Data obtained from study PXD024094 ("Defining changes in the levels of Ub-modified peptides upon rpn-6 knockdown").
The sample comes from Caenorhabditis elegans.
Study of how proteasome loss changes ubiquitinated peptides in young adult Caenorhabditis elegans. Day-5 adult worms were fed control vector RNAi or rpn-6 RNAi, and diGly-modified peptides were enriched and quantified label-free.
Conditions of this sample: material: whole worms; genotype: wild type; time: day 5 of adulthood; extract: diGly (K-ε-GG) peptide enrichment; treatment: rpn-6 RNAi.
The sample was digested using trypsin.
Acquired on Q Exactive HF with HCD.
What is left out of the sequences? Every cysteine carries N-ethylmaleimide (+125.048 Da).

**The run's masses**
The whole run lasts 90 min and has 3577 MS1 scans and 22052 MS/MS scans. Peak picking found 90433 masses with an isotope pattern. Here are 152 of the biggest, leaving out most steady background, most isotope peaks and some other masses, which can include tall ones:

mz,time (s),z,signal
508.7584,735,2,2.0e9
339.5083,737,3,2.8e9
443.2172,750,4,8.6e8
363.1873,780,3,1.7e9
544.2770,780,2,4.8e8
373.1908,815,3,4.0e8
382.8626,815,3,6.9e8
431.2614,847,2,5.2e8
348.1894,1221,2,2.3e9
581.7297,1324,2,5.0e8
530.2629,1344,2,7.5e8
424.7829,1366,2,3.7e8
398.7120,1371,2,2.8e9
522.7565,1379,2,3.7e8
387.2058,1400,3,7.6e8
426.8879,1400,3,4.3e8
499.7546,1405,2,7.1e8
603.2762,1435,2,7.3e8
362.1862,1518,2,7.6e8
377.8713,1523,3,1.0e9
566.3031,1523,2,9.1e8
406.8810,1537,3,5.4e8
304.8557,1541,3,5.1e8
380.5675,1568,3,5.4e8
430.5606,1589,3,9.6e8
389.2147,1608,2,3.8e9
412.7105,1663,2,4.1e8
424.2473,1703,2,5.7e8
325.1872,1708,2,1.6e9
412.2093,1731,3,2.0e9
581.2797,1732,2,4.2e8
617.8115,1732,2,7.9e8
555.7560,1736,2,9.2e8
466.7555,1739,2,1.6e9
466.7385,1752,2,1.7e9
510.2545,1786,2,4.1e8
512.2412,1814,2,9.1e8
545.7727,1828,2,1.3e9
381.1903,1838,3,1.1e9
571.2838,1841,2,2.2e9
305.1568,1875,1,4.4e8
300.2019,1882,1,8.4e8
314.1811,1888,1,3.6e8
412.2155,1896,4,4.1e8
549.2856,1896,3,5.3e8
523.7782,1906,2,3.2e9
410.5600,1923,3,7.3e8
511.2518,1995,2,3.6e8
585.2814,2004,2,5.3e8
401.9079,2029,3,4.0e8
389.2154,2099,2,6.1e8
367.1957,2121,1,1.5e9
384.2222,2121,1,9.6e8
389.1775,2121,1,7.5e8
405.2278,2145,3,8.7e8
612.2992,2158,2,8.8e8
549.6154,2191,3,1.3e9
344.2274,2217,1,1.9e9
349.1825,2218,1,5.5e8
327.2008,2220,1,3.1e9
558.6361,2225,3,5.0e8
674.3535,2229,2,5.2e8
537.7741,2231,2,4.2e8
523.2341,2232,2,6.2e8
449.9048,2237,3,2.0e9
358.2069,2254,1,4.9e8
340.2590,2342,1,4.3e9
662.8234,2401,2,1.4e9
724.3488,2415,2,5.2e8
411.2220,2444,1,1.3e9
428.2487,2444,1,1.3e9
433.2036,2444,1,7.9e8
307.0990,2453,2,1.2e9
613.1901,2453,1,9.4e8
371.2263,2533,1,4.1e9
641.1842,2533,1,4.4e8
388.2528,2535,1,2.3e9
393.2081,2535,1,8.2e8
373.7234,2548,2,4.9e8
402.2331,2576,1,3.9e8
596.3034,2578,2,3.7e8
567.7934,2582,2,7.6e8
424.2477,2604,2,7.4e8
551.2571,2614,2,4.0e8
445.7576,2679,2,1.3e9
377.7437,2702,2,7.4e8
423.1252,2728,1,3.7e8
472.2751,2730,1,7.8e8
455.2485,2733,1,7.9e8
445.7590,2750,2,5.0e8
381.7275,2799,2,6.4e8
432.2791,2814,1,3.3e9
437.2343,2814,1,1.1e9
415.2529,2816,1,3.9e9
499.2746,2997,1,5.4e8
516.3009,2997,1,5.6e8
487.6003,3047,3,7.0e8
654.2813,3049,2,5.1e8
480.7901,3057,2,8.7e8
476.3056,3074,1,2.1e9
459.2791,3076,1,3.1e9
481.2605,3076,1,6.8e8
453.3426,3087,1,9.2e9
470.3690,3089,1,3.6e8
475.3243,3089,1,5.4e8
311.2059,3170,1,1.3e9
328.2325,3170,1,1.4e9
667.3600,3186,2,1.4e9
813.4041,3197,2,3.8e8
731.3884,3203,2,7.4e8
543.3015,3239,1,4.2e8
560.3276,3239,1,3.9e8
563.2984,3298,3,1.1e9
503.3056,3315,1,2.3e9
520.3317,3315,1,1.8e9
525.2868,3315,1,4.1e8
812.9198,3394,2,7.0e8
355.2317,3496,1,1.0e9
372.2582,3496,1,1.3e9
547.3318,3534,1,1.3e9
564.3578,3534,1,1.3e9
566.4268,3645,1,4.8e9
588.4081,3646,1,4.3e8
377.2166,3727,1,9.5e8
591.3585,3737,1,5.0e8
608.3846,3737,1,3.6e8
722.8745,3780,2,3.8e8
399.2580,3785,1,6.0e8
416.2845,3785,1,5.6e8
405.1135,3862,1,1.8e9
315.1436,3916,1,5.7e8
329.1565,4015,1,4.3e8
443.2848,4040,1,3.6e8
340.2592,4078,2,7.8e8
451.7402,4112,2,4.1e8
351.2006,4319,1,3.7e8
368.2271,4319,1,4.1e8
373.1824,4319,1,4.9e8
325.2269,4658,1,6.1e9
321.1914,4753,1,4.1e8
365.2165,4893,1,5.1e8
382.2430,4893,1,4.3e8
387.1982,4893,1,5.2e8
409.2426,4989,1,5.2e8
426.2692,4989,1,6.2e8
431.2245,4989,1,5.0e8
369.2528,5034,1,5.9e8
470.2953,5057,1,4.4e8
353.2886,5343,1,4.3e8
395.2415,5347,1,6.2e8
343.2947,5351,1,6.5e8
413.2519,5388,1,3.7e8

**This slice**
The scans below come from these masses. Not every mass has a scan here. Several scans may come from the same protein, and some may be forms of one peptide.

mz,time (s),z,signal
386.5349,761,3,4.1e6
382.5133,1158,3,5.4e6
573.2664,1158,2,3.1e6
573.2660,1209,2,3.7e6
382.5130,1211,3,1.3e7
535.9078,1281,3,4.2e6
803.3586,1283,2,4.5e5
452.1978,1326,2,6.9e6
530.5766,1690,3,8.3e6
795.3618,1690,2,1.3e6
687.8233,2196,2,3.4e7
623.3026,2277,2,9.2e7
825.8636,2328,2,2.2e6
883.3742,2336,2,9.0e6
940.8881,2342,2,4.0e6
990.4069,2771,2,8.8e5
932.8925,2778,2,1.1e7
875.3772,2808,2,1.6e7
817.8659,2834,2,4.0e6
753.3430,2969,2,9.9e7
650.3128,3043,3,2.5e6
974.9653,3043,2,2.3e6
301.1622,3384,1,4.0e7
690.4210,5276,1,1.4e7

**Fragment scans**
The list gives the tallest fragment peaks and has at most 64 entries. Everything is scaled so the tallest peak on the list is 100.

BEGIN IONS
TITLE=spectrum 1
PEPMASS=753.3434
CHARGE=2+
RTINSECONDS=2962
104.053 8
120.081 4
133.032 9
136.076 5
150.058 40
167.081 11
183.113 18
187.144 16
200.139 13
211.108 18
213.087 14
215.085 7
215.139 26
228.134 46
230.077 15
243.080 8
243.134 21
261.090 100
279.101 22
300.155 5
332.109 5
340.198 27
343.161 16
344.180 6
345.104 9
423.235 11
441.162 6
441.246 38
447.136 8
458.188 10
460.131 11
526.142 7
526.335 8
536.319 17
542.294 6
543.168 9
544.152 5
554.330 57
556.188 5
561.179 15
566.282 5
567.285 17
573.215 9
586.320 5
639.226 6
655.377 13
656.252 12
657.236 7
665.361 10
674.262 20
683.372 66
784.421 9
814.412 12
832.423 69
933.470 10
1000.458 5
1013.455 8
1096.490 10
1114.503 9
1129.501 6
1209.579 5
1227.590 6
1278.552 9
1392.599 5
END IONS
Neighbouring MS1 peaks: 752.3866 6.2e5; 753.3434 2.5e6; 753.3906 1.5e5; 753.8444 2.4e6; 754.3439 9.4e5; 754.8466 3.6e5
Interpreted peaks:
y1	150.058
y2	279.101
y6	832.423
y7	933.470
y10	1278.552
y11	1392.599
b2	228.134
b3	343.161
b4	458.188
b5	573.215
b6	674.262
b8	1013.455
b9	1114.503
b10	1227.590
y2-H2O	261.090
y6-H2O	814.412
b2-NH3	211.108
b4-NH3	441.162
b5-NH3	556.188
b6-H2O	656.252
b6-NH3	657.236
b9-H2O	1096.490
b10-H2O	1209.579
a2	200.139
int TL-CO	187.144
int TL	215.139
int ND	230.077
int LE	243.134
int DDT	332.109
int PK(+114.04)	340.198
int TLE	344.180
int NDD	345.104
int TPK(+114.04)-H2O	423.235
int TPK(+114.04)	441.246
int DDDT	447.136
int NDDD	460.131
int TPK(+114.04)T	542.294
int PK(+114.04)TL	554.330
int K(+114.04)TLE	586.320
int PK(+114.04)TLE	683.372
Imm-M	104.053
Suggested sequence: INDDDTPK(+114.04)TLEM, 99%

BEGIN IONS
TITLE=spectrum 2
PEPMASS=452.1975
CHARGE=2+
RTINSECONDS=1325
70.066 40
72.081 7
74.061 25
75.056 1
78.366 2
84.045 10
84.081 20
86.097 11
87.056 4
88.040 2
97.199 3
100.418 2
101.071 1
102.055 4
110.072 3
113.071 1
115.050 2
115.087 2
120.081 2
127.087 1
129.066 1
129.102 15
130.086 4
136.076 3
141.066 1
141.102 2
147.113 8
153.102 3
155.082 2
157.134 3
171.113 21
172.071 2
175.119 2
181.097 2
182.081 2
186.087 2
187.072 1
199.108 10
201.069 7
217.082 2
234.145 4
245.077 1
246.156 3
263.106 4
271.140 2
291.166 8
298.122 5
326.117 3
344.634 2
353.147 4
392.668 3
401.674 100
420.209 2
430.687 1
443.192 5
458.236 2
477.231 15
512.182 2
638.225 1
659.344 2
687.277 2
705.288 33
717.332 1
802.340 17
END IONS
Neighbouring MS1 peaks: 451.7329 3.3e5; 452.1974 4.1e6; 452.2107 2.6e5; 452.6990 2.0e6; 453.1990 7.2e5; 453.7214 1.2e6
Interpreted peaks:
y1	147.113
y2	234.145
y3	291.166
y4	420.209
y5	477.231
y6	705.288
y6^2	353.147
y7	802.340
y7^2	401.674
b2	199.108
y1-H2O	129.102
y1-NH3	130.086
y6-H2O	687.277
y6-NH3^2	344.634
y7-H2O^2	392.668
b2-H2O	181.097
a1	74.061
a2	171.113
precursor-H2O^2	443.192
int GE	187.072
int PC-CO	298.122
int PC	326.117
int PCGE	512.182
Imm-P	70.066
Imm-E-H2O	84.045
Imm-K-NH3	84.081
Imm-E	102.055
Suggested sequence: TPCGEGSK, 99%

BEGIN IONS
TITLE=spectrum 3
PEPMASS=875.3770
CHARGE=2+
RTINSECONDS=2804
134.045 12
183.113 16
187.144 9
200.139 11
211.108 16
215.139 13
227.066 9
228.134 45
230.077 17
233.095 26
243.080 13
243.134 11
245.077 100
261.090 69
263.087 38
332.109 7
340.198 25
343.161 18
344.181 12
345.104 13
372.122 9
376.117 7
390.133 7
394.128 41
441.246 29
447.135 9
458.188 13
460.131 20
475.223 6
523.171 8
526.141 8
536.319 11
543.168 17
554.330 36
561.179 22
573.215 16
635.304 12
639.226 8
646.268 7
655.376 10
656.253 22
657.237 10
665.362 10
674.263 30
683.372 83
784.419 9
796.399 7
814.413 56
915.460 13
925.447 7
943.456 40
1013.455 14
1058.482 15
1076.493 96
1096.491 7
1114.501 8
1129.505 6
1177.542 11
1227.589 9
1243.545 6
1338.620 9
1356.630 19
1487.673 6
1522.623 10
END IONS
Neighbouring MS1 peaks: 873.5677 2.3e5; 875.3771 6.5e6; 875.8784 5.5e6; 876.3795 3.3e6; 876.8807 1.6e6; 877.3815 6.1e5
Against scan 1, this peptide measures about 244.07 Da heavier. The peaks in common include that scan's b2, b3, b4, b5, b6, b8, b9 and b10. Shifted by that mass: that scan's y1 to 394.128 (y3 here), y2 to 523.171 (y4 here), y6 to 1076.493 (y8 here), y7 to 1177.542 (y9 here), y10 to 1522.623 (y12 here).
Interpreted peaks:
y1	134.045
y2	263.087
y3	394.128
y4	523.171
y8	1076.493
y9	1177.542
y12	1522.623
b2	228.134
b3	343.161
b4	458.188
b5	573.215
b6	674.263
b8	1013.455
b9	1114.501
b10	1227.589
b11	1356.630
b12	1487.673
y2-H2O	245.077
y3-H2O	376.117
y8-H2O	1058.482
b2-NH3	211.108
b6-H2O	656.253
b6-NH3	657.237
b9-H2O	1096.491
b11-H2O	1338.620
a2	200.139
a6	646.268
int TL-CO	187.144
int TL	215.139
int ND	230.077
int EM-CO	233.095
int EM-H2O	243.080
int LE	243.134
int EM	261.090
int DDT	332.109
int PK(+114.04)	340.198
int TLE	344.181
int NDD	345.104
int EME-H2O	372.122
int EME	390.133
int TPK(+114.04)	441.246
int DDDT	447.135
int NDDD	460.131
int TLEM	475.223
int PK(+114.04)TL	554.330
int PK(+114.04)TLE	683.372
int PK(+114.04)TLEM	814.413
Suggested sequence: INDDDTPK(+114.04)TLEMED, 99%

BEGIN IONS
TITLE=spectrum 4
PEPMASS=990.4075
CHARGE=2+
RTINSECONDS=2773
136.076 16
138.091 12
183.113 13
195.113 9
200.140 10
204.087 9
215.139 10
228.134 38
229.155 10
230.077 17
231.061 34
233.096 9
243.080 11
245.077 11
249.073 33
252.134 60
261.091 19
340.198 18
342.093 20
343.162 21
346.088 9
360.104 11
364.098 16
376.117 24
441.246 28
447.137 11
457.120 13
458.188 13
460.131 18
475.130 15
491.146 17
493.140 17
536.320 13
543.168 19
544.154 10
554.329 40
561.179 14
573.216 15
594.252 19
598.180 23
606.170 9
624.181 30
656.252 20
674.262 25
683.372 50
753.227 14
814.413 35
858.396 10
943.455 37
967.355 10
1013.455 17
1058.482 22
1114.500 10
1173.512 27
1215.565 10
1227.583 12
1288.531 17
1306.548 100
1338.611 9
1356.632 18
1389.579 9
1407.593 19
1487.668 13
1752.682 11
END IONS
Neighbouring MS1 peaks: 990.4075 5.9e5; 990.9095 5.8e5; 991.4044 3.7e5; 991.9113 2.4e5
Against scan 3, this peptide measures about 230.06 Da heavier. The peaks in common include that scan's b4, b5, b6, b8, b9, b10, b11 and b12. Moved by the same mass: that scan's y1 to 364.098 (y3 here), y2 to 493.140 (y4 here), y3 to 624.181 (y5 here), y4 to 753.227 (y6 here), y8 to 1306.548 (y10 here).
Interpreted peaks:
y2	249.073
y3	364.098
y4	493.140
y5	624.181
y6	753.227
y8	967.355
y10	1306.548
y11	1407.593
y14	1752.682
b2	228.134
b3	343.162
b4	458.188
b5	573.216
b6	674.262
b8	1013.455
b9	1114.500
b10	1227.583
b11	1356.632
b12	1487.668
y2-H2O	231.061
y3-H2O	346.088
y4-H2O	475.130
y5-H2O	606.170
y10-H2O	1288.531
y11-H2O	1389.579
b6-H2O	656.252
b11-H2O	1338.611
a2	200.140
int TL	215.139
int ND	230.077
int EM-CO	233.096
int EM-H2O	243.080
int ED	245.077
int EM	261.091
int PK(+114.04)	340.198
int EDD-H2O	342.093
int EDD	360.104
int MED	376.117
int TPK(+114.04)	441.246
int DDDT	447.137
int NDDD	460.131
int MEDD	491.146
int PK(+114.04)TL	554.329
int PK(+114.04)TLE	683.372
int PK(+114.04)TLEM	814.413
Suggested sequence: INDDDTPK(+114.04)TLEMEDDD, 99%

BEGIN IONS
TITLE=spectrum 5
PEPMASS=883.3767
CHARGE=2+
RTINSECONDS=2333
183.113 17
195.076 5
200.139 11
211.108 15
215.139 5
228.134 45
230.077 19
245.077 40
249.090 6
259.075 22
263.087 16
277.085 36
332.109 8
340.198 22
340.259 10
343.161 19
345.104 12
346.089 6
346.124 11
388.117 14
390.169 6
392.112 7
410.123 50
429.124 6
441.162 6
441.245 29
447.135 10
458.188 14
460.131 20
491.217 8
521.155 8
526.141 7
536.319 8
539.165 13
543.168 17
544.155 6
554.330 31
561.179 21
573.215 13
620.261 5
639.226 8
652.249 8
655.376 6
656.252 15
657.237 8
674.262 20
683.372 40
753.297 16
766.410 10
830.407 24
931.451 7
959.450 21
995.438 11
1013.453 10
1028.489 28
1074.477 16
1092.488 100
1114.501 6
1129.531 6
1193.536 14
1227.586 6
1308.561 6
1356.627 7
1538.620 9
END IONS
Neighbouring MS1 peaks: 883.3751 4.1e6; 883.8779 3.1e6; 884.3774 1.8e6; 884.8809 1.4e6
Relative to scan 3, the neutral mass is about 16.00 Da heavier. Shared peaks include that scan's b4, b5, b6, b8, b9, b10, b11 and y2. Moved by the same mass: scan 3's y3 to 410.123, y4 to 539.165, y8 to 1092.488, y9 to 1193.536, y12 to 1538.620.
Interpreted peaks:
y2	263.087
y3	410.123
y4	539.165
y5	652.249
y6	753.297
y7	995.438
y8	1092.488
y9	1193.536
y10	1308.561
y12	1538.620
b2	228.134
b3	343.161
b4	458.188
b5	573.215
b6	674.262
b8	1013.453
b9	1114.501
b10	1227.586
b11	1356.627
y2-H2O	245.077
y3-CH4SO	346.124
y3-H2O	392.112
y4-H2O	521.155
y8-CH4SO	1028.489
y8-H2O	1074.477
y9-CH4SO	1129.531
b2-NH3	211.108
b4-NH3	441.162
b6-H2O	656.252
b6-NH3	657.237
a2	200.139
int TL	215.139
int ND	230.077
int EM(+15.99)-CO	249.090
int EM(+15.99)-H2O	259.075
int EM(+15.99)	277.085
int DDT	332.109
int PK(+114.04)	340.198
int NDD	345.104
int DDD	346.089
int LEM(+15.99)	390.169
int TPK(+114.04)	441.245
int DDDT	447.135
int NDDD	460.131
int TLEM(+15.99)	491.217
int PK(+114.04)TL	554.330
int PK(+114.04)TLE	683.372
int PK(+114.04)TLEM(+15.99)	830.407
Suggested sequence: INDDDTPK(+114.04)TLEM(+15.99)ED, 99%

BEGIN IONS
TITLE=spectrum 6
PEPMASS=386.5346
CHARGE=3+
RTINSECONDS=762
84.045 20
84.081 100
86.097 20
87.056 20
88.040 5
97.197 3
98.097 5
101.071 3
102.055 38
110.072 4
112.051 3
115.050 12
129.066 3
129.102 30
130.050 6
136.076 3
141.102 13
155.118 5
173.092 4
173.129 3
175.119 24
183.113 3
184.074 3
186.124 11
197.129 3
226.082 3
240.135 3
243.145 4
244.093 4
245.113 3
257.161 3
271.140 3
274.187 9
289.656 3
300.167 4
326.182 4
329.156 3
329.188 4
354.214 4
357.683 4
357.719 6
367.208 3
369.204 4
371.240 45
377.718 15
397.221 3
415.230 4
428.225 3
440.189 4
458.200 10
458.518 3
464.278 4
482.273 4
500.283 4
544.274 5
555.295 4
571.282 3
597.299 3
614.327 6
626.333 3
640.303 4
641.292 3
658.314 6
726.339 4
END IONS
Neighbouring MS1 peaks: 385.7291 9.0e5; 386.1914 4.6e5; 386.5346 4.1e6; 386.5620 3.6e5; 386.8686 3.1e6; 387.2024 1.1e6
Interpreted peaks:
y1	175.119
y2	274.187
y3	371.240
y3^2	186.124
y4	500.283
y5	614.327
b3	415.230
b4	544.274
b5	658.314
y2-NH3	257.161
y3-NH3	354.214
y4-H2O	482.273
y5-NH3	597.299
y6-NH3	726.339
b2-H2O	326.182
b3-H2O	397.221
b5-H2O	640.303
b5-NH3	641.292
Imm-E-H2O	84.045
Imm-N	87.056
Imm-E	102.055
Suggested sequence: K(+114.04)TAENEPVR, 99%

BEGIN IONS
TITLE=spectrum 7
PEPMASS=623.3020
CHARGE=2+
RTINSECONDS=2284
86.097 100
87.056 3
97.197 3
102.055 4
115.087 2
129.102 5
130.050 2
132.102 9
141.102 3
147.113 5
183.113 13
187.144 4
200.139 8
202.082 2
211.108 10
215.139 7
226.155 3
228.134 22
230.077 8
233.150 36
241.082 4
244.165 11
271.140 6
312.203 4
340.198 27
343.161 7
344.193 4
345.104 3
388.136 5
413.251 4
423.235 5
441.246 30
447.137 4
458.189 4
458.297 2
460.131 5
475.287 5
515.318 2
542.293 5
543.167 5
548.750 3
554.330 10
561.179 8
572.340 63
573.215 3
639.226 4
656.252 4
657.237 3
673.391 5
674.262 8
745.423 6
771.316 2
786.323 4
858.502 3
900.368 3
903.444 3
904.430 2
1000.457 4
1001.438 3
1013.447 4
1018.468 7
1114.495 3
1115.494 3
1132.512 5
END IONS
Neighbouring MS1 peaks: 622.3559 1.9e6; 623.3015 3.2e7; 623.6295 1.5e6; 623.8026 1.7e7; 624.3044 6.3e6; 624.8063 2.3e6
Against scan 1, the neutral mass is about 260.08 Da lighter. The peaks in common include scan 1's b2, b3, b4, b5, b6, b8 and b9. Shifted by that mass: scan 1's y6 to 572.340 (y4 here), y7 to 673.391 (y5 here), y10 to 1018.468 (y8 here), y11 to 1132.512 (y9 here).
Interpreted peaks:
y1	132.102
y2	233.150
y3	475.287
y4	572.340
y5	673.391
y7	903.444
y8	1018.468
y9	1132.512
b2	228.134
b3	343.161
b4	458.189
b5	573.215
b6	674.262
b7	771.316
b8	1013.447
b9	1114.495
y2-H2O	215.139
y4-H2O	554.330
y8-H2O	1000.457
y8-NH3	1001.438
y9-NH3	1115.494
b2-NH3	211.108
b6-H2O	656.252
b6-NH3	657.237
b9-H2O^2	548.750
a2	200.139
int ND-CO	202.082
int ND	230.077
int PK(+114.04)-CO	312.203
int PK(+114.04)	340.198
int K(+114.04)T	344.193
int NDD	345.104
int TPK(+114.04)-H2O	423.235
int TPK(+114.04)	441.246
int DDDT	447.137
int NDDD	460.131
int TPK(+114.04)T	542.293
Imm-L/I	86.097
Imm-N	87.056
Suggested sequence: INDDDTPK(+114.04)TL, 99%

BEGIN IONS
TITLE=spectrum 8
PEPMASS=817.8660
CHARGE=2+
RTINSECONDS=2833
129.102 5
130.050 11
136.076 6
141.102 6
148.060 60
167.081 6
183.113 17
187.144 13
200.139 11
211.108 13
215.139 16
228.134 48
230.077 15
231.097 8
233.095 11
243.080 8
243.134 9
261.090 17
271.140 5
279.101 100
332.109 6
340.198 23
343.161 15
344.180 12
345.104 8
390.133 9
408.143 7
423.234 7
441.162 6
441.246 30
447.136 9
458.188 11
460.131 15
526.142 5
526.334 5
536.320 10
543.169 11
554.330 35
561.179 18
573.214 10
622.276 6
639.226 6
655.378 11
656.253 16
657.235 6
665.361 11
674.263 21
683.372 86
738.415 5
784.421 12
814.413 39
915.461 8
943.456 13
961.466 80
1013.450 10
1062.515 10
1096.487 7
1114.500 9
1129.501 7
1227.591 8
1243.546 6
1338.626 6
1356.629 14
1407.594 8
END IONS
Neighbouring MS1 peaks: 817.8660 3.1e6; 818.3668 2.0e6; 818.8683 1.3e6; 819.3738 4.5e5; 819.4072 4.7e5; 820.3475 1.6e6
Relative to scan 3, this peptide measures about 115.02 Da lighter. Recurring here: that scan's b3, b4, b5, b6, b8, b9, b10 and b11. Moved by the same mass: that scan's y2 to 148.060 (y1 here), y3 to 279.101 (y2 here), y4 to 408.143 (y3 here), y8 to 961.466 (y7 here), y9 to 1062.515 (y8 here).
Interpreted peaks:
y1	148.060
y2	279.101
y3	408.143
y5	622.276
y7	961.466
y8	1062.515
y11	1407.594
b2	228.134
b3	343.161
b4	458.188
b5	573.214
b6	674.263
b8	1013.450
b9	1114.500
b10	1227.591
b11	1356.629
y1-H2O	130.050
y2-H2O	261.090
y3-H2O	390.133
y7-H2O	943.456
b2-NH3	211.108
b4-NH3	441.162
b6-H2O	656.253
b6-NH3	657.235
b9-H2O	1096.487
b11-H2O	1338.626
a2	200.139
int TL-CO	187.144
int TL	215.139
int ND	230.077
int LE	243.134
int DDT	332.109
int PK(+114.04)	340.198
int TLE	344.180
int NDD	345.104
int TPK(+114.04)-H2O	423.234
int TPK(+114.04)	441.246
int DDDT	447.136
int NDDD	460.131
int PK(+114.04)TL	554.330
int PK(+114.04)TLE	683.372
int PK(+114.04)TLEM	814.413
Suggested sequence: INDDDTPK(+114.04)TLEME, 99%

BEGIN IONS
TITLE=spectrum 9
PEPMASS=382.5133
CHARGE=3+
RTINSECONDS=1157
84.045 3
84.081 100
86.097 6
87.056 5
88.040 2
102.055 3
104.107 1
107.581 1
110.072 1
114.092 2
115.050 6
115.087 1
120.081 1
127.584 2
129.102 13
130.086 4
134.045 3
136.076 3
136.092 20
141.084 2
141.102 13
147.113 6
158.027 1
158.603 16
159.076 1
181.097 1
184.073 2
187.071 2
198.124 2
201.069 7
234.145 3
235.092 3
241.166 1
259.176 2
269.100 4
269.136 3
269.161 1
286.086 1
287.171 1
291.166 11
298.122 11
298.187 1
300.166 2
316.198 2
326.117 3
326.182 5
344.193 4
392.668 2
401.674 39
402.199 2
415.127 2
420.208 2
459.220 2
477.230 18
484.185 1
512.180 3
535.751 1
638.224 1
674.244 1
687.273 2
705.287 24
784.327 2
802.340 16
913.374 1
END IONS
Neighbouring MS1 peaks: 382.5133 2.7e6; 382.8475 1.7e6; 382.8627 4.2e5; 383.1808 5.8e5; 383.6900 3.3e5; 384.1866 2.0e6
Relative to scan 2, this peptide measures about 242.14 Da heavier. The peaks in common include scan 2's y1, y2, y3, y4, y5, y6, y7 and y7^2.
Interpreted peaks:
y1	147.113
y2	234.145
y3	291.166
y4	420.208
y5	477.230
y6	705.287
y7	802.340
y7^2	401.674
b2	344.193
y1-H2O	129.102
y1-NH3	130.086
y4-H2O	402.199
y5-H2O	459.220
y6-H2O	687.273
y7-H2O	784.327
y7-H2O^2	392.668
b2-H2O	326.182
a2	316.198
int CGE	415.127
int TPCG	484.185
int PCGE	512.180
Imm-E-H2O	84.045
Imm-K-NH3	84.081
Imm-E	102.055
Suggested sequence: K(+114.04)TPCGEGSK, 99%

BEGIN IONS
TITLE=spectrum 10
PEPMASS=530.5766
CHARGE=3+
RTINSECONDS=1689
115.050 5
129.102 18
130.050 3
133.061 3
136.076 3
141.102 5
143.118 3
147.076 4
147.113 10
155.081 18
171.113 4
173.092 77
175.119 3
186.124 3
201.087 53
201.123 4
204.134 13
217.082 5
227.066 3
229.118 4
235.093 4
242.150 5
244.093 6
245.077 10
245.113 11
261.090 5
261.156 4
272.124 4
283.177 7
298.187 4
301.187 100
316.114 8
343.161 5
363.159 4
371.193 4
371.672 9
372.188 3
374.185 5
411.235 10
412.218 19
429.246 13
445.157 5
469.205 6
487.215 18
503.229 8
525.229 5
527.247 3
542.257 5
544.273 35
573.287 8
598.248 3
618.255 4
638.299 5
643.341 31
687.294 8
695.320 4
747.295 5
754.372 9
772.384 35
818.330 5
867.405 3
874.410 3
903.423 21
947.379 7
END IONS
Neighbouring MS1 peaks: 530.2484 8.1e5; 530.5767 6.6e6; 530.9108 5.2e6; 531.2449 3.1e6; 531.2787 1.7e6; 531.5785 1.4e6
Interpreted peaks:
y1	147.113
y2	204.134
y3	301.187
y4	429.246
y5	544.273
y6	643.341
y7	772.384
y8	903.423
y9^2	573.287
y11^2	695.320
b2	201.087
b3	316.114
b4	445.157
b5	687.294
b6	818.330
b7	947.379
y1-H2O	129.102
y2-H2O	186.124
y3-H2O	283.177
y4-H2O	411.235
y4-NH3	412.218
y5-NH3	527.247
y7-H2O	754.372
a2	173.092
int PG	155.081
int EV-CO	201.123
int ED-CO	217.082
int ED-H2O	227.066
int EV	229.118
int DQ	244.093
int ED	245.077
int ME	261.090
int VDQ	343.161
int EK(+114.04)	372.188
int K(+114.04)M	374.185
int DEK(+114.04)-H2O	469.205
int DEK(+114.04)	487.215
int EK(+114.04)M	503.229
int DEK(+114.04)M	618.255
Suggested sequence: AEDEK(+114.04)MEVDQPGK, 99%

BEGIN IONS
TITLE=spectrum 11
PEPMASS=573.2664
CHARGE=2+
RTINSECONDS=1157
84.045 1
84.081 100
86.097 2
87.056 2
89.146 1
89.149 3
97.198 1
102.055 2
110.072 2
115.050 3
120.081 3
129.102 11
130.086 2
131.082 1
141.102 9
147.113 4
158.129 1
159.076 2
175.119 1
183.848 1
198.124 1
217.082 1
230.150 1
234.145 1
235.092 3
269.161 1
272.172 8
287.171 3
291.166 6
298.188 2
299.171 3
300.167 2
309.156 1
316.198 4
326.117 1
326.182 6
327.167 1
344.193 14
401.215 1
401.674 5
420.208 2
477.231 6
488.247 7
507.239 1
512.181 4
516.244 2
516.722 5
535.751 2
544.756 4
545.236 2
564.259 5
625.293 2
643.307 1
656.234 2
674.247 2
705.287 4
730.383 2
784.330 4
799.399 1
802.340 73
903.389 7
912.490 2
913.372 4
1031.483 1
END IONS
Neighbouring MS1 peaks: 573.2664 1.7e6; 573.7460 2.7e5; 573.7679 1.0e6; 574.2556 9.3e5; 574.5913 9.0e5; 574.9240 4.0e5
The same neutral mass as scan 9, at another charge and at about the same time. Recurring here: scan 9's y1, y2, y3, y4, y5, y6, y7 and y7^2.
Interpreted peaks:
y1	147.113
y2	234.145
y3	291.166
y4	420.208
y5	477.231
y6	705.287
y7	802.340
y7^2	401.674
y8	903.389
b2	344.193
y1-H2O	129.102
y1-NH3	130.086
y7-H2O	784.330
b2-H2O	326.182
b2-NH3	327.167
a2	316.198
precursor-H2O^2	564.259
int PCGE	512.181
int PCGEGS	656.234
Imm-E-H2O	84.045
Imm-K-NH3	84.081
Imm-E	102.055
Suggested sequence: K(+114.04)TPCGEGSK, 99%

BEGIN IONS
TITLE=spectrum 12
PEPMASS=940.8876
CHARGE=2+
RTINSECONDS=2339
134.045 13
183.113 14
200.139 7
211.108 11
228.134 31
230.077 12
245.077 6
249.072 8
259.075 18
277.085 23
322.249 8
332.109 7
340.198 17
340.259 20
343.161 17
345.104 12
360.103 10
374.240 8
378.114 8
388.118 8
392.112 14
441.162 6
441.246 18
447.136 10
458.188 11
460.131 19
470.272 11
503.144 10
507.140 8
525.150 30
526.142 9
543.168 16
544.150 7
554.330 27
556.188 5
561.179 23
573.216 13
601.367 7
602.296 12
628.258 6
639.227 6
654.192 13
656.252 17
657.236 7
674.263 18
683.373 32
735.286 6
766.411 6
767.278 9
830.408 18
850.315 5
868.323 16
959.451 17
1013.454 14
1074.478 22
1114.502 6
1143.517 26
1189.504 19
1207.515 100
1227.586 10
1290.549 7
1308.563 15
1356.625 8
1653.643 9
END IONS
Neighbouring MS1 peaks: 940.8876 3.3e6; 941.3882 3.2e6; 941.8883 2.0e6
Compared with scan 5, this peptide measures about 115.02 Da heavier. Recurring here: scan 5's b3, b4, b5, b6, b8, b9, b10 and b11. Moved by the same mass: that scan's y2 to 378.114 (y3 here), y3 to 525.150 (y4 here), y4 to 654.192 (y5 here), y5 to 767.278 (y6 here), y6 to 868.323 (y7 here).
Interpreted peaks:
y1	134.045
y2	249.072
y3	378.114
y4	525.150
y5	654.192
y6	767.278
y7	868.323
y9	1207.515
y10	1308.563
y13	1653.643
b2	228.134
b3	343.161
b4	458.188
b5	573.216
b6	674.263
b8	1013.454
b9	1114.502
b10	1227.586
b11	1356.625
y3-H2O	360.103
y4-H2O	507.140
y7-H2O	850.315
y9-CH4SO	1143.517
y9-H2O	1189.504
y10-H2O	1290.549
b2-NH3	211.108
b4-NH3	441.162
b5-NH3	556.188
b6-H2O	656.252
b6-NH3	657.236
a2	200.139
int ND	230.077
int ED	245.077
int EM(+15.99)-H2O	259.075
int EM(+15.99)	277.085
int DDT	332.109
int PK(+114.04)	340.198
int NDD	345.104
int M(+15.99)ED	392.112
int TPK(+114.04)	441.246
int DDDT	447.136
int NDDD	460.131
int PK(+114.04)TL	554.330
int PK(+114.04)TLE	683.373
int PK(+114.04)TLEM(+15.99)	830.408
Suggested sequence: INDDDTPK(+114.04)TLEM(+15.99)EDD, 99%

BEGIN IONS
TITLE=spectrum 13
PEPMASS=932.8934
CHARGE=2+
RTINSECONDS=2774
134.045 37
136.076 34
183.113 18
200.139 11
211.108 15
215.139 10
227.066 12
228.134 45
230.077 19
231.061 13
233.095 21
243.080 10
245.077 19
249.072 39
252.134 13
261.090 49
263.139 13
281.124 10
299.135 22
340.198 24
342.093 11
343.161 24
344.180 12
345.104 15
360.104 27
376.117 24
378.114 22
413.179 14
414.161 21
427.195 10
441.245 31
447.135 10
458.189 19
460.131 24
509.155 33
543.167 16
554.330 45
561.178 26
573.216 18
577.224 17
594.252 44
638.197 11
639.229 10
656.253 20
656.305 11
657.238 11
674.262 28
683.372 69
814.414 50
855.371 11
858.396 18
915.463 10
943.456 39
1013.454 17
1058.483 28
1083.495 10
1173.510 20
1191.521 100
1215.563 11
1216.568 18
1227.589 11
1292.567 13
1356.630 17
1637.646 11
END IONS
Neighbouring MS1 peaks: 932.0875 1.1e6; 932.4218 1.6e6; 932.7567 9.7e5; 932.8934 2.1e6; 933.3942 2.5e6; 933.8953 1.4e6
Relative to scan 12, this peptide measures about 15.99 Da lighter. The peaks in common include that scan's b5, b6, b8, b10, b11, y1, y2 and y3. Moved by the same mass: that scan's y4 to 509.155, y5 to 638.197, y9 to 1191.521, y10 to 1292.567, y13 to 1637.646.
Interpreted peaks:
y1	134.045
y2	249.072
y3	378.114
y4	509.155
y5	638.197
y9	1191.521
y10	1292.567
y13	1637.646
b2	228.134
b3	343.161
b4	458.189
b5	573.216
b6	674.262
b8	1013.454
b10	1227.589
b11	1356.630
y2-H2O	231.061
y3-H2O	360.104
y9-H2O	1173.510
b2-NH3	211.108
b6-H2O	656.253
b6-NH3	657.238
a2	200.139
int TLE	344.180
int NDD	345.104
int MED	376.117
int TPK(+114.04)	441.245
int DDDT	447.135
int NDDD	460.131
int PK(+114.04)TL	554.330
int PK(+114.04)TLE	683.372
int PK(+114.04)TLEM	814.414
Suggested sequence: INDDDTPK(+114.04)TLEMEDD, 99%

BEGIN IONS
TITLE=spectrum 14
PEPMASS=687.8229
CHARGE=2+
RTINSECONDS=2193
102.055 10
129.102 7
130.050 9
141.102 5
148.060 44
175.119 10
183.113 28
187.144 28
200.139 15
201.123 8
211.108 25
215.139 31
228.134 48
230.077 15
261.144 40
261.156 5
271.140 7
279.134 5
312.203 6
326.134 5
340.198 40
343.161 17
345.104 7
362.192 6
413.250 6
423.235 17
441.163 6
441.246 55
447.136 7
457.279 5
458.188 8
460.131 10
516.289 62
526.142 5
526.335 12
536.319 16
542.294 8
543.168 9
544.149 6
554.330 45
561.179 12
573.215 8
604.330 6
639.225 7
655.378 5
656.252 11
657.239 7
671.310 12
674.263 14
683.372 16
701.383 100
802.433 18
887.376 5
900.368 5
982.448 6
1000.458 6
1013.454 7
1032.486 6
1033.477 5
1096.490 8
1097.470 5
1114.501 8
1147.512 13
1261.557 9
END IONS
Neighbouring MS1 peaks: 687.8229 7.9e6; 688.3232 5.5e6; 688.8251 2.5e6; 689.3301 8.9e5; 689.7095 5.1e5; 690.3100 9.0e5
Against scan 7, this peptide measures about 129.04 Da heavier. The peaks in common include that scan's b2, b3, b4, b5, b6, b8 and b9. Moved by the same mass: that scan's y1 to 261.144 (y2 here), y2 to 362.192 (y3 here), y3 to 604.330 (y4 here), y4 to 701.383 (y5 here), y5 to 802.433 (y6 here).
Interpreted peaks:
y1	148.060
y2	261.144
y3	362.192
y4	604.330
y5	701.383
y6	802.433
y8	1032.486
y9	1147.512
y10	1261.557
b2	228.134
b3	343.161
b4	458.188
b5	573.215
b6	674.263
b8	1013.454
b9	1114.501
y1-H2O	130.050
y5-H2O	683.372
b2-NH3	211.108
b3-NH3	326.134
b4-NH3	441.163
b6-H2O	656.252
b6-NH3	657.239
b9-H2O	1096.490
b9-NH3	1097.470
a2	200.139
int TL-CO	187.144
int TL	215.139
int ND	230.077
int PK(+114.04)-CO	312.203
int PK(+114.04)	340.198
int NDD	345.104
int TPK(+114.04)-H2O	423.235
int TPK(+114.04)	441.246
int DDDT	447.136
int K(+114.04)TL	457.279
int NDDD	460.131
int TPK(+114.04)T	542.294
int PK(+114.04)TL	554.330
Imm-E	102.055
Suggested sequence: INDDDTPK(+114.04)TLE, 99%

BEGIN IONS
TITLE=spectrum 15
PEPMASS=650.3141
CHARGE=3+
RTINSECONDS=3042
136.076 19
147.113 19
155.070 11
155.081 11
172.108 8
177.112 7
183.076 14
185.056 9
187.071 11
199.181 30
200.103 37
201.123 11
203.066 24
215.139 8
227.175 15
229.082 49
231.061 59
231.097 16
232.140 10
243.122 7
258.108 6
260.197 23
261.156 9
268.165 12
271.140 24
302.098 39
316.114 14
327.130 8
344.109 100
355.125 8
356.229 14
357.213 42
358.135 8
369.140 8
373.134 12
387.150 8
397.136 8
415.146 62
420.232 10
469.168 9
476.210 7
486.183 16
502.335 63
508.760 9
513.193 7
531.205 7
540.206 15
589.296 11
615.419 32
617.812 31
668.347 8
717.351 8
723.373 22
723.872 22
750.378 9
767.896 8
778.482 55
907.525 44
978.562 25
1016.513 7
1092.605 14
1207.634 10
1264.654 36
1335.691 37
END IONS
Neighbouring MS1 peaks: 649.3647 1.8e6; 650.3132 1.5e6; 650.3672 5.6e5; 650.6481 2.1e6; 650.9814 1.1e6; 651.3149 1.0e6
Interpreted peaks:
y1	147.113
y2	260.197
y3	502.335
y4	615.419
y5	778.482
y6	907.525
y7	978.562
y8	1092.605
y9	1207.634
y10	1264.654
y11	1335.691
y11^2	668.347
y13^2	767.896
b2	229.082
b3	344.109
b4	415.146
b5	486.183
y12-H2O^2	723.373
y12-NH3^2	723.872
b4-H2O	397.136
a3	316.114
a4	387.150
int AQ-CO	172.108
int DA	187.071
int AQ	200.103
int DD-CO	203.066
int DD	231.061
int DAA	258.108
int AAQ	271.140
int DDA	302.098
int IK(+114.04)	356.229
int AGDN	358.135
int DDAA	373.134
Imm-Y	136.076
Suggested sequence: (+42.01)-ADDAAQAGDNAEYIK(+114.04)IK, 99%

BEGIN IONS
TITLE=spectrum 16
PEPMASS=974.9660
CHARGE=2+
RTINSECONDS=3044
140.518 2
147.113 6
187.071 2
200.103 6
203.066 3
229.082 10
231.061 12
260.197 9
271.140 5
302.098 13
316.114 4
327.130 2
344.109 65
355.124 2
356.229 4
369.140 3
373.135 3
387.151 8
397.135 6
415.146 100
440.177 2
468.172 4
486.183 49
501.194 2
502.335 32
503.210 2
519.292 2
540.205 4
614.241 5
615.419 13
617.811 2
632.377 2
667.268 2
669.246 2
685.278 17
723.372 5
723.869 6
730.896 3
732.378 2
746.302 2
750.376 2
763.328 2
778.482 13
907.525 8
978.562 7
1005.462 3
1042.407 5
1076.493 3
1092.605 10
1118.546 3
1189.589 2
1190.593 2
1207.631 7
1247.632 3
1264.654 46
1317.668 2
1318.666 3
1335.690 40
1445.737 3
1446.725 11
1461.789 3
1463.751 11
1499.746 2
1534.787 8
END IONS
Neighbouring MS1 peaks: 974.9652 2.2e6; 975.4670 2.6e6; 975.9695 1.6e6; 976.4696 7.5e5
Same neutral mass as scan 15, in a different charge state and at about the same time. Recurring here: that scan's y4, y5, y6, y7, y8, y9, y10 and y11.
Interpreted peaks:
y1	147.113
y2	260.197
y3	502.335
y4	615.419
y5	778.482
y6	907.525
y7	978.562
y8	1092.605
y9	1207.631
y10	1264.654
y11	1335.690
y12	1463.751
y12^2	732.378
y13	1534.787
b2	229.082
b3	344.109
b4	415.146
b5	486.183
b6	614.241
b7	685.278
b11	1042.407
y10-NH3	1247.632
y11-H2O	1317.668
y11-NH3	1318.666
y12-H2O	1445.737
y12-NH3	1446.725
y12-H2O^2	723.372
y12-NH3^2	723.869
b4-H2O	397.135
b5-H2O	468.172
b7-H2O	667.268
a3	316.114
a4	387.151
int DA	187.071
int AQ	200.103
int DD-CO	203.066
int DD	231.061
int AAQ	271.140
int DDA	302.098
int IK(+114.04)	356.229
int DDAA	373.135
int YIK(+114.04)	519.292
int YIK(+114.04)I	632.377
Suggested sequence: (+42.01)-ADDAAQAGDNAEYIK(+114.04)IK, 99%

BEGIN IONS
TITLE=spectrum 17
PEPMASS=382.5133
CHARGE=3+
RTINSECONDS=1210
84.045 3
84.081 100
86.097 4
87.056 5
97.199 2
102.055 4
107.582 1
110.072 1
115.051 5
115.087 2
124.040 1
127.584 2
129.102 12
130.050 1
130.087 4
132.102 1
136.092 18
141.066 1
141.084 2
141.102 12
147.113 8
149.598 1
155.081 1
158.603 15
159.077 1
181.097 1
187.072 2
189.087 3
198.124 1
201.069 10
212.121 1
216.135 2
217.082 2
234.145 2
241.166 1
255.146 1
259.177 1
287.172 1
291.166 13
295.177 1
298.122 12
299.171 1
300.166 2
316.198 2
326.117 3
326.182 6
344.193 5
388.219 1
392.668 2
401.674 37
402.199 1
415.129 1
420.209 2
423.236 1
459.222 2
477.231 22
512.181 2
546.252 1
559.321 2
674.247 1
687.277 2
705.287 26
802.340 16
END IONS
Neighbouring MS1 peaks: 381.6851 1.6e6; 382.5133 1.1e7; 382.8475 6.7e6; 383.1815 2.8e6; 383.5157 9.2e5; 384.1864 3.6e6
The same precursor as scan 9. Recurring here: scan 9's y1, y2, y3, y4, y5, y6, y7 and y7^2.
Interpreted peaks:
y1	147.113
y2	234.145
y3	291.166
y4	420.209
y5	477.231
y6	705.287
y7	802.340
y7^2	401.674
b2	344.193
y1-H2O	129.102
y1-NH3	130.087
y2-H2O	216.135
y4-H2O	402.199
y5-H2O	459.222
y6-H2O	687.277
y7-H2O^2	392.668
b2-H2O	326.182
b3-H2O	423.236
b3-H2O^2	212.121
a2	316.198
int CGE	415.129
int PCGE	512.181
Imm-E-H2O	84.045
Imm-K-NH3	84.081
Imm-E	102.055
Suggested sequence: K(+114.04)TPCGEGSK, 99%

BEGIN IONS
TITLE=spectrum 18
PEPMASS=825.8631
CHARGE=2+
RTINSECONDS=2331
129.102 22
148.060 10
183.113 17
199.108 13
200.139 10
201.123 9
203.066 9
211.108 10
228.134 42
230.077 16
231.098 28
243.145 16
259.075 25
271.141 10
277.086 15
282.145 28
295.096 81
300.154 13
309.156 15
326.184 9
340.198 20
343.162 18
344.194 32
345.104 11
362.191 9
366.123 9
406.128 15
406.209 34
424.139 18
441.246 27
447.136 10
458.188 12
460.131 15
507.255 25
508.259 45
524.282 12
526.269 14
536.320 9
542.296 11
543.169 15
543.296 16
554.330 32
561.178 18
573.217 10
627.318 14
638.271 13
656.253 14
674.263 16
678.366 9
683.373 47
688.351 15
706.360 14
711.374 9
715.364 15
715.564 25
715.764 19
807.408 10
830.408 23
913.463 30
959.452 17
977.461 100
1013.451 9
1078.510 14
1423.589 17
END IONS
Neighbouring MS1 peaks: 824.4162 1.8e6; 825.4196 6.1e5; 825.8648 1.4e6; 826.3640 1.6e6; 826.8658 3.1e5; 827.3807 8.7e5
Compared with scan 8, the neutral mass is about 15.99 Da heavier. Recurring here: scan 8's b2, b3, b4, b5, b6, b8 and y1. Shifted by that mass: that scan's y2 to 295.096, y3 to 424.139, y5 to 638.271, y7 to 977.461, y8 to 1078.510.
Interpreted peaks:
y1	148.060
y2	295.096
y3	424.139
y5	638.271
y7	977.461
y8	1078.510
y11	1423.589
b2	228.134
b3	343.162
b4	458.188
b5	573.217
b6	674.263
b8	1013.451
y2-CH4SO	231.098
y2-H2O	277.086
y3-H2O	406.128
y7-CH4SO	913.463
y7-H2O	959.452
b2-NH3	211.108
b6-H2O	656.253
a2	200.139
int NDD	345.104
int TPK(+114.04)	441.246
int DDDT	447.136
int NDDD	460.131
int TPK(+114.04)T	542.296
int PK(+114.04)TL	554.330
int PK(+114.04)TLE	683.373
int PK(+114.04)TLEM(+15.99)	830.408
Suggested sequence: INDDDTPK(+114.04)TLEM(+15.99)E, 99%

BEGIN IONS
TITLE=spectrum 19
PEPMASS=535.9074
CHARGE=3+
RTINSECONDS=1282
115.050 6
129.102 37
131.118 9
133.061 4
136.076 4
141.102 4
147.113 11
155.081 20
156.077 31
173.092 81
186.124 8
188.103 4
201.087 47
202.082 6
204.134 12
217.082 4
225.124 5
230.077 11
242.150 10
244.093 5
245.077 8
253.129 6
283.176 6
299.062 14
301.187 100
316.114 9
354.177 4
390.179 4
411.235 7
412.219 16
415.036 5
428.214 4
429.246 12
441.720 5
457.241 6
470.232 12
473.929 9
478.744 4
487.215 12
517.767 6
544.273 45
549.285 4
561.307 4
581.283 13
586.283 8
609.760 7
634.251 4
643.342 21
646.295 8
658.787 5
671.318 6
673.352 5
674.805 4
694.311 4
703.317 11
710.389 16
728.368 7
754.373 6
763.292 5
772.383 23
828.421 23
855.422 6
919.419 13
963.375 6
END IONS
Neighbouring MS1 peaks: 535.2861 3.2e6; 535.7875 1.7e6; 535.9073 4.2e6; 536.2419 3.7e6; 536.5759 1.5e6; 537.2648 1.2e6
Compared with scan 10, the neutral mass is about 15.99 Da heavier. Shared peaks include scan 10's b3, y1, y2, y3, y4, y5, y6 and y7. Moved by the same mass, divided by the ion's charge: that scan's b7 to 963.375, y8 to 919.419, y9^2 to 581.283, y11^2 to 703.317.
Interpreted peaks:
y1	147.113
y2	204.134
y3	301.187
y4	429.246
y5	544.273
y6	643.342
y7	772.383
y8	919.419
y9^2	581.283
y11^2	703.317
b2	201.087
b3	316.114
b7	963.375
y1-H2O	129.102
y2-H2O	186.124
y3-H2O	283.176
y4-H2O	411.235
y4-NH3	412.219
y7-H2O	754.373
y8-CH4SO	855.422
y9-CH4SO^2	549.285
y11-CH4SO^2	671.318
y11-H2O^2	694.311
a2	173.092
int PG	155.081
int ED-CO	217.082
int DQ	244.093
int ED	245.077
int K(+114.04)M(+15.99)	390.179
int DEK(+114.04)	487.215
int DEK(+114.04)M(+15.99)	634.251
Suggested sequence: AEDEK(+114.04)M(+15.99)EVDQPGK, 99%

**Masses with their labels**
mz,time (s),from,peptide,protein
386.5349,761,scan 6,K(+114.04)TAENEPVR,rpn-2
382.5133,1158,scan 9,K(+114.04)TPCGEGSK,rps-20
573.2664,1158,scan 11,K(+114.04)TPCGEGSK,rps-20
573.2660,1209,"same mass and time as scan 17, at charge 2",K(+114.04)TPCGEGSK,rps-20
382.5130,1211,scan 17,K(+114.04)TPCGEGSK,rps-20
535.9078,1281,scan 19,AEDEK(+114.04)M(+15.99)EVDQPGK,rpn-2
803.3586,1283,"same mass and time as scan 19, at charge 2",AEDEK(+114.04)M(+15.99)EVDQPGK,rpn-2
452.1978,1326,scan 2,TPCGEGSK,rps-20
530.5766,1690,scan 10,AEDEK(+114.04)MEVDQPGK,rpn-2
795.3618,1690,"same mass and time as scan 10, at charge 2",AEDEK(+114.04)MEVDQPGK,rpn-2
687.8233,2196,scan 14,INDDDTPK(+114.04)TLE,smo-1
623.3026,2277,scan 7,INDDDTPK(+114.04)TL,smo-1
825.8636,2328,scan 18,INDDDTPK(+114.04)TLEM(+15.99)E,smo-1
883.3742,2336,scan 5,INDDDTPK(+114.04)TLEM(+15.99)ED,smo-1
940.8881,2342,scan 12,INDDDTPK(+114.04)TLEM(+15.99)EDD,smo-1
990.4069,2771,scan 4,INDDDTPK(+114.04)TLEMEDDD,smo-1
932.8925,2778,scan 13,INDDDTPK(+114.04)TLEMEDD,smo-1
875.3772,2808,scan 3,INDDDTPK(+114.04)TLEMED,smo-1
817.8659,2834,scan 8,INDDDTPK(+114.04)TLEME,smo-1
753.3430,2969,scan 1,INDDDTPK(+114.04)TLEM,smo-1
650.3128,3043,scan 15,(+42.01)-ADDAAQAGDNAEYIK(+114.04)IK,smo-1
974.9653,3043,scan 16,(+42.01)-ADDAAQAGDNAEYIK(+114.04)IK,smo-1
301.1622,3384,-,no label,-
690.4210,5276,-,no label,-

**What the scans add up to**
- Scans 1, 3, 4, 5, 7, 8, 12, 13, 14, 15, 16 and 18: 8 peptides of Small ubiquitin-related modifier (smo-1, P55853). These scans cover residues 2-18 and 64-79 of its 91 residues.
- Scans 2, 9, 11 and 17: 2 peptides of Small ribosomal subunit protein uS10 (rps-20, Q8WQA8). These scans cover residues 66-74 of its 117 residues.
- Scans 6, 10 and 19: 2 peptides of 26S proteasome non-ATPase regulatory subunit 1 (rpn-2, Q18115). These scans cover residues 444-452 and 857-869 of its 965 residues.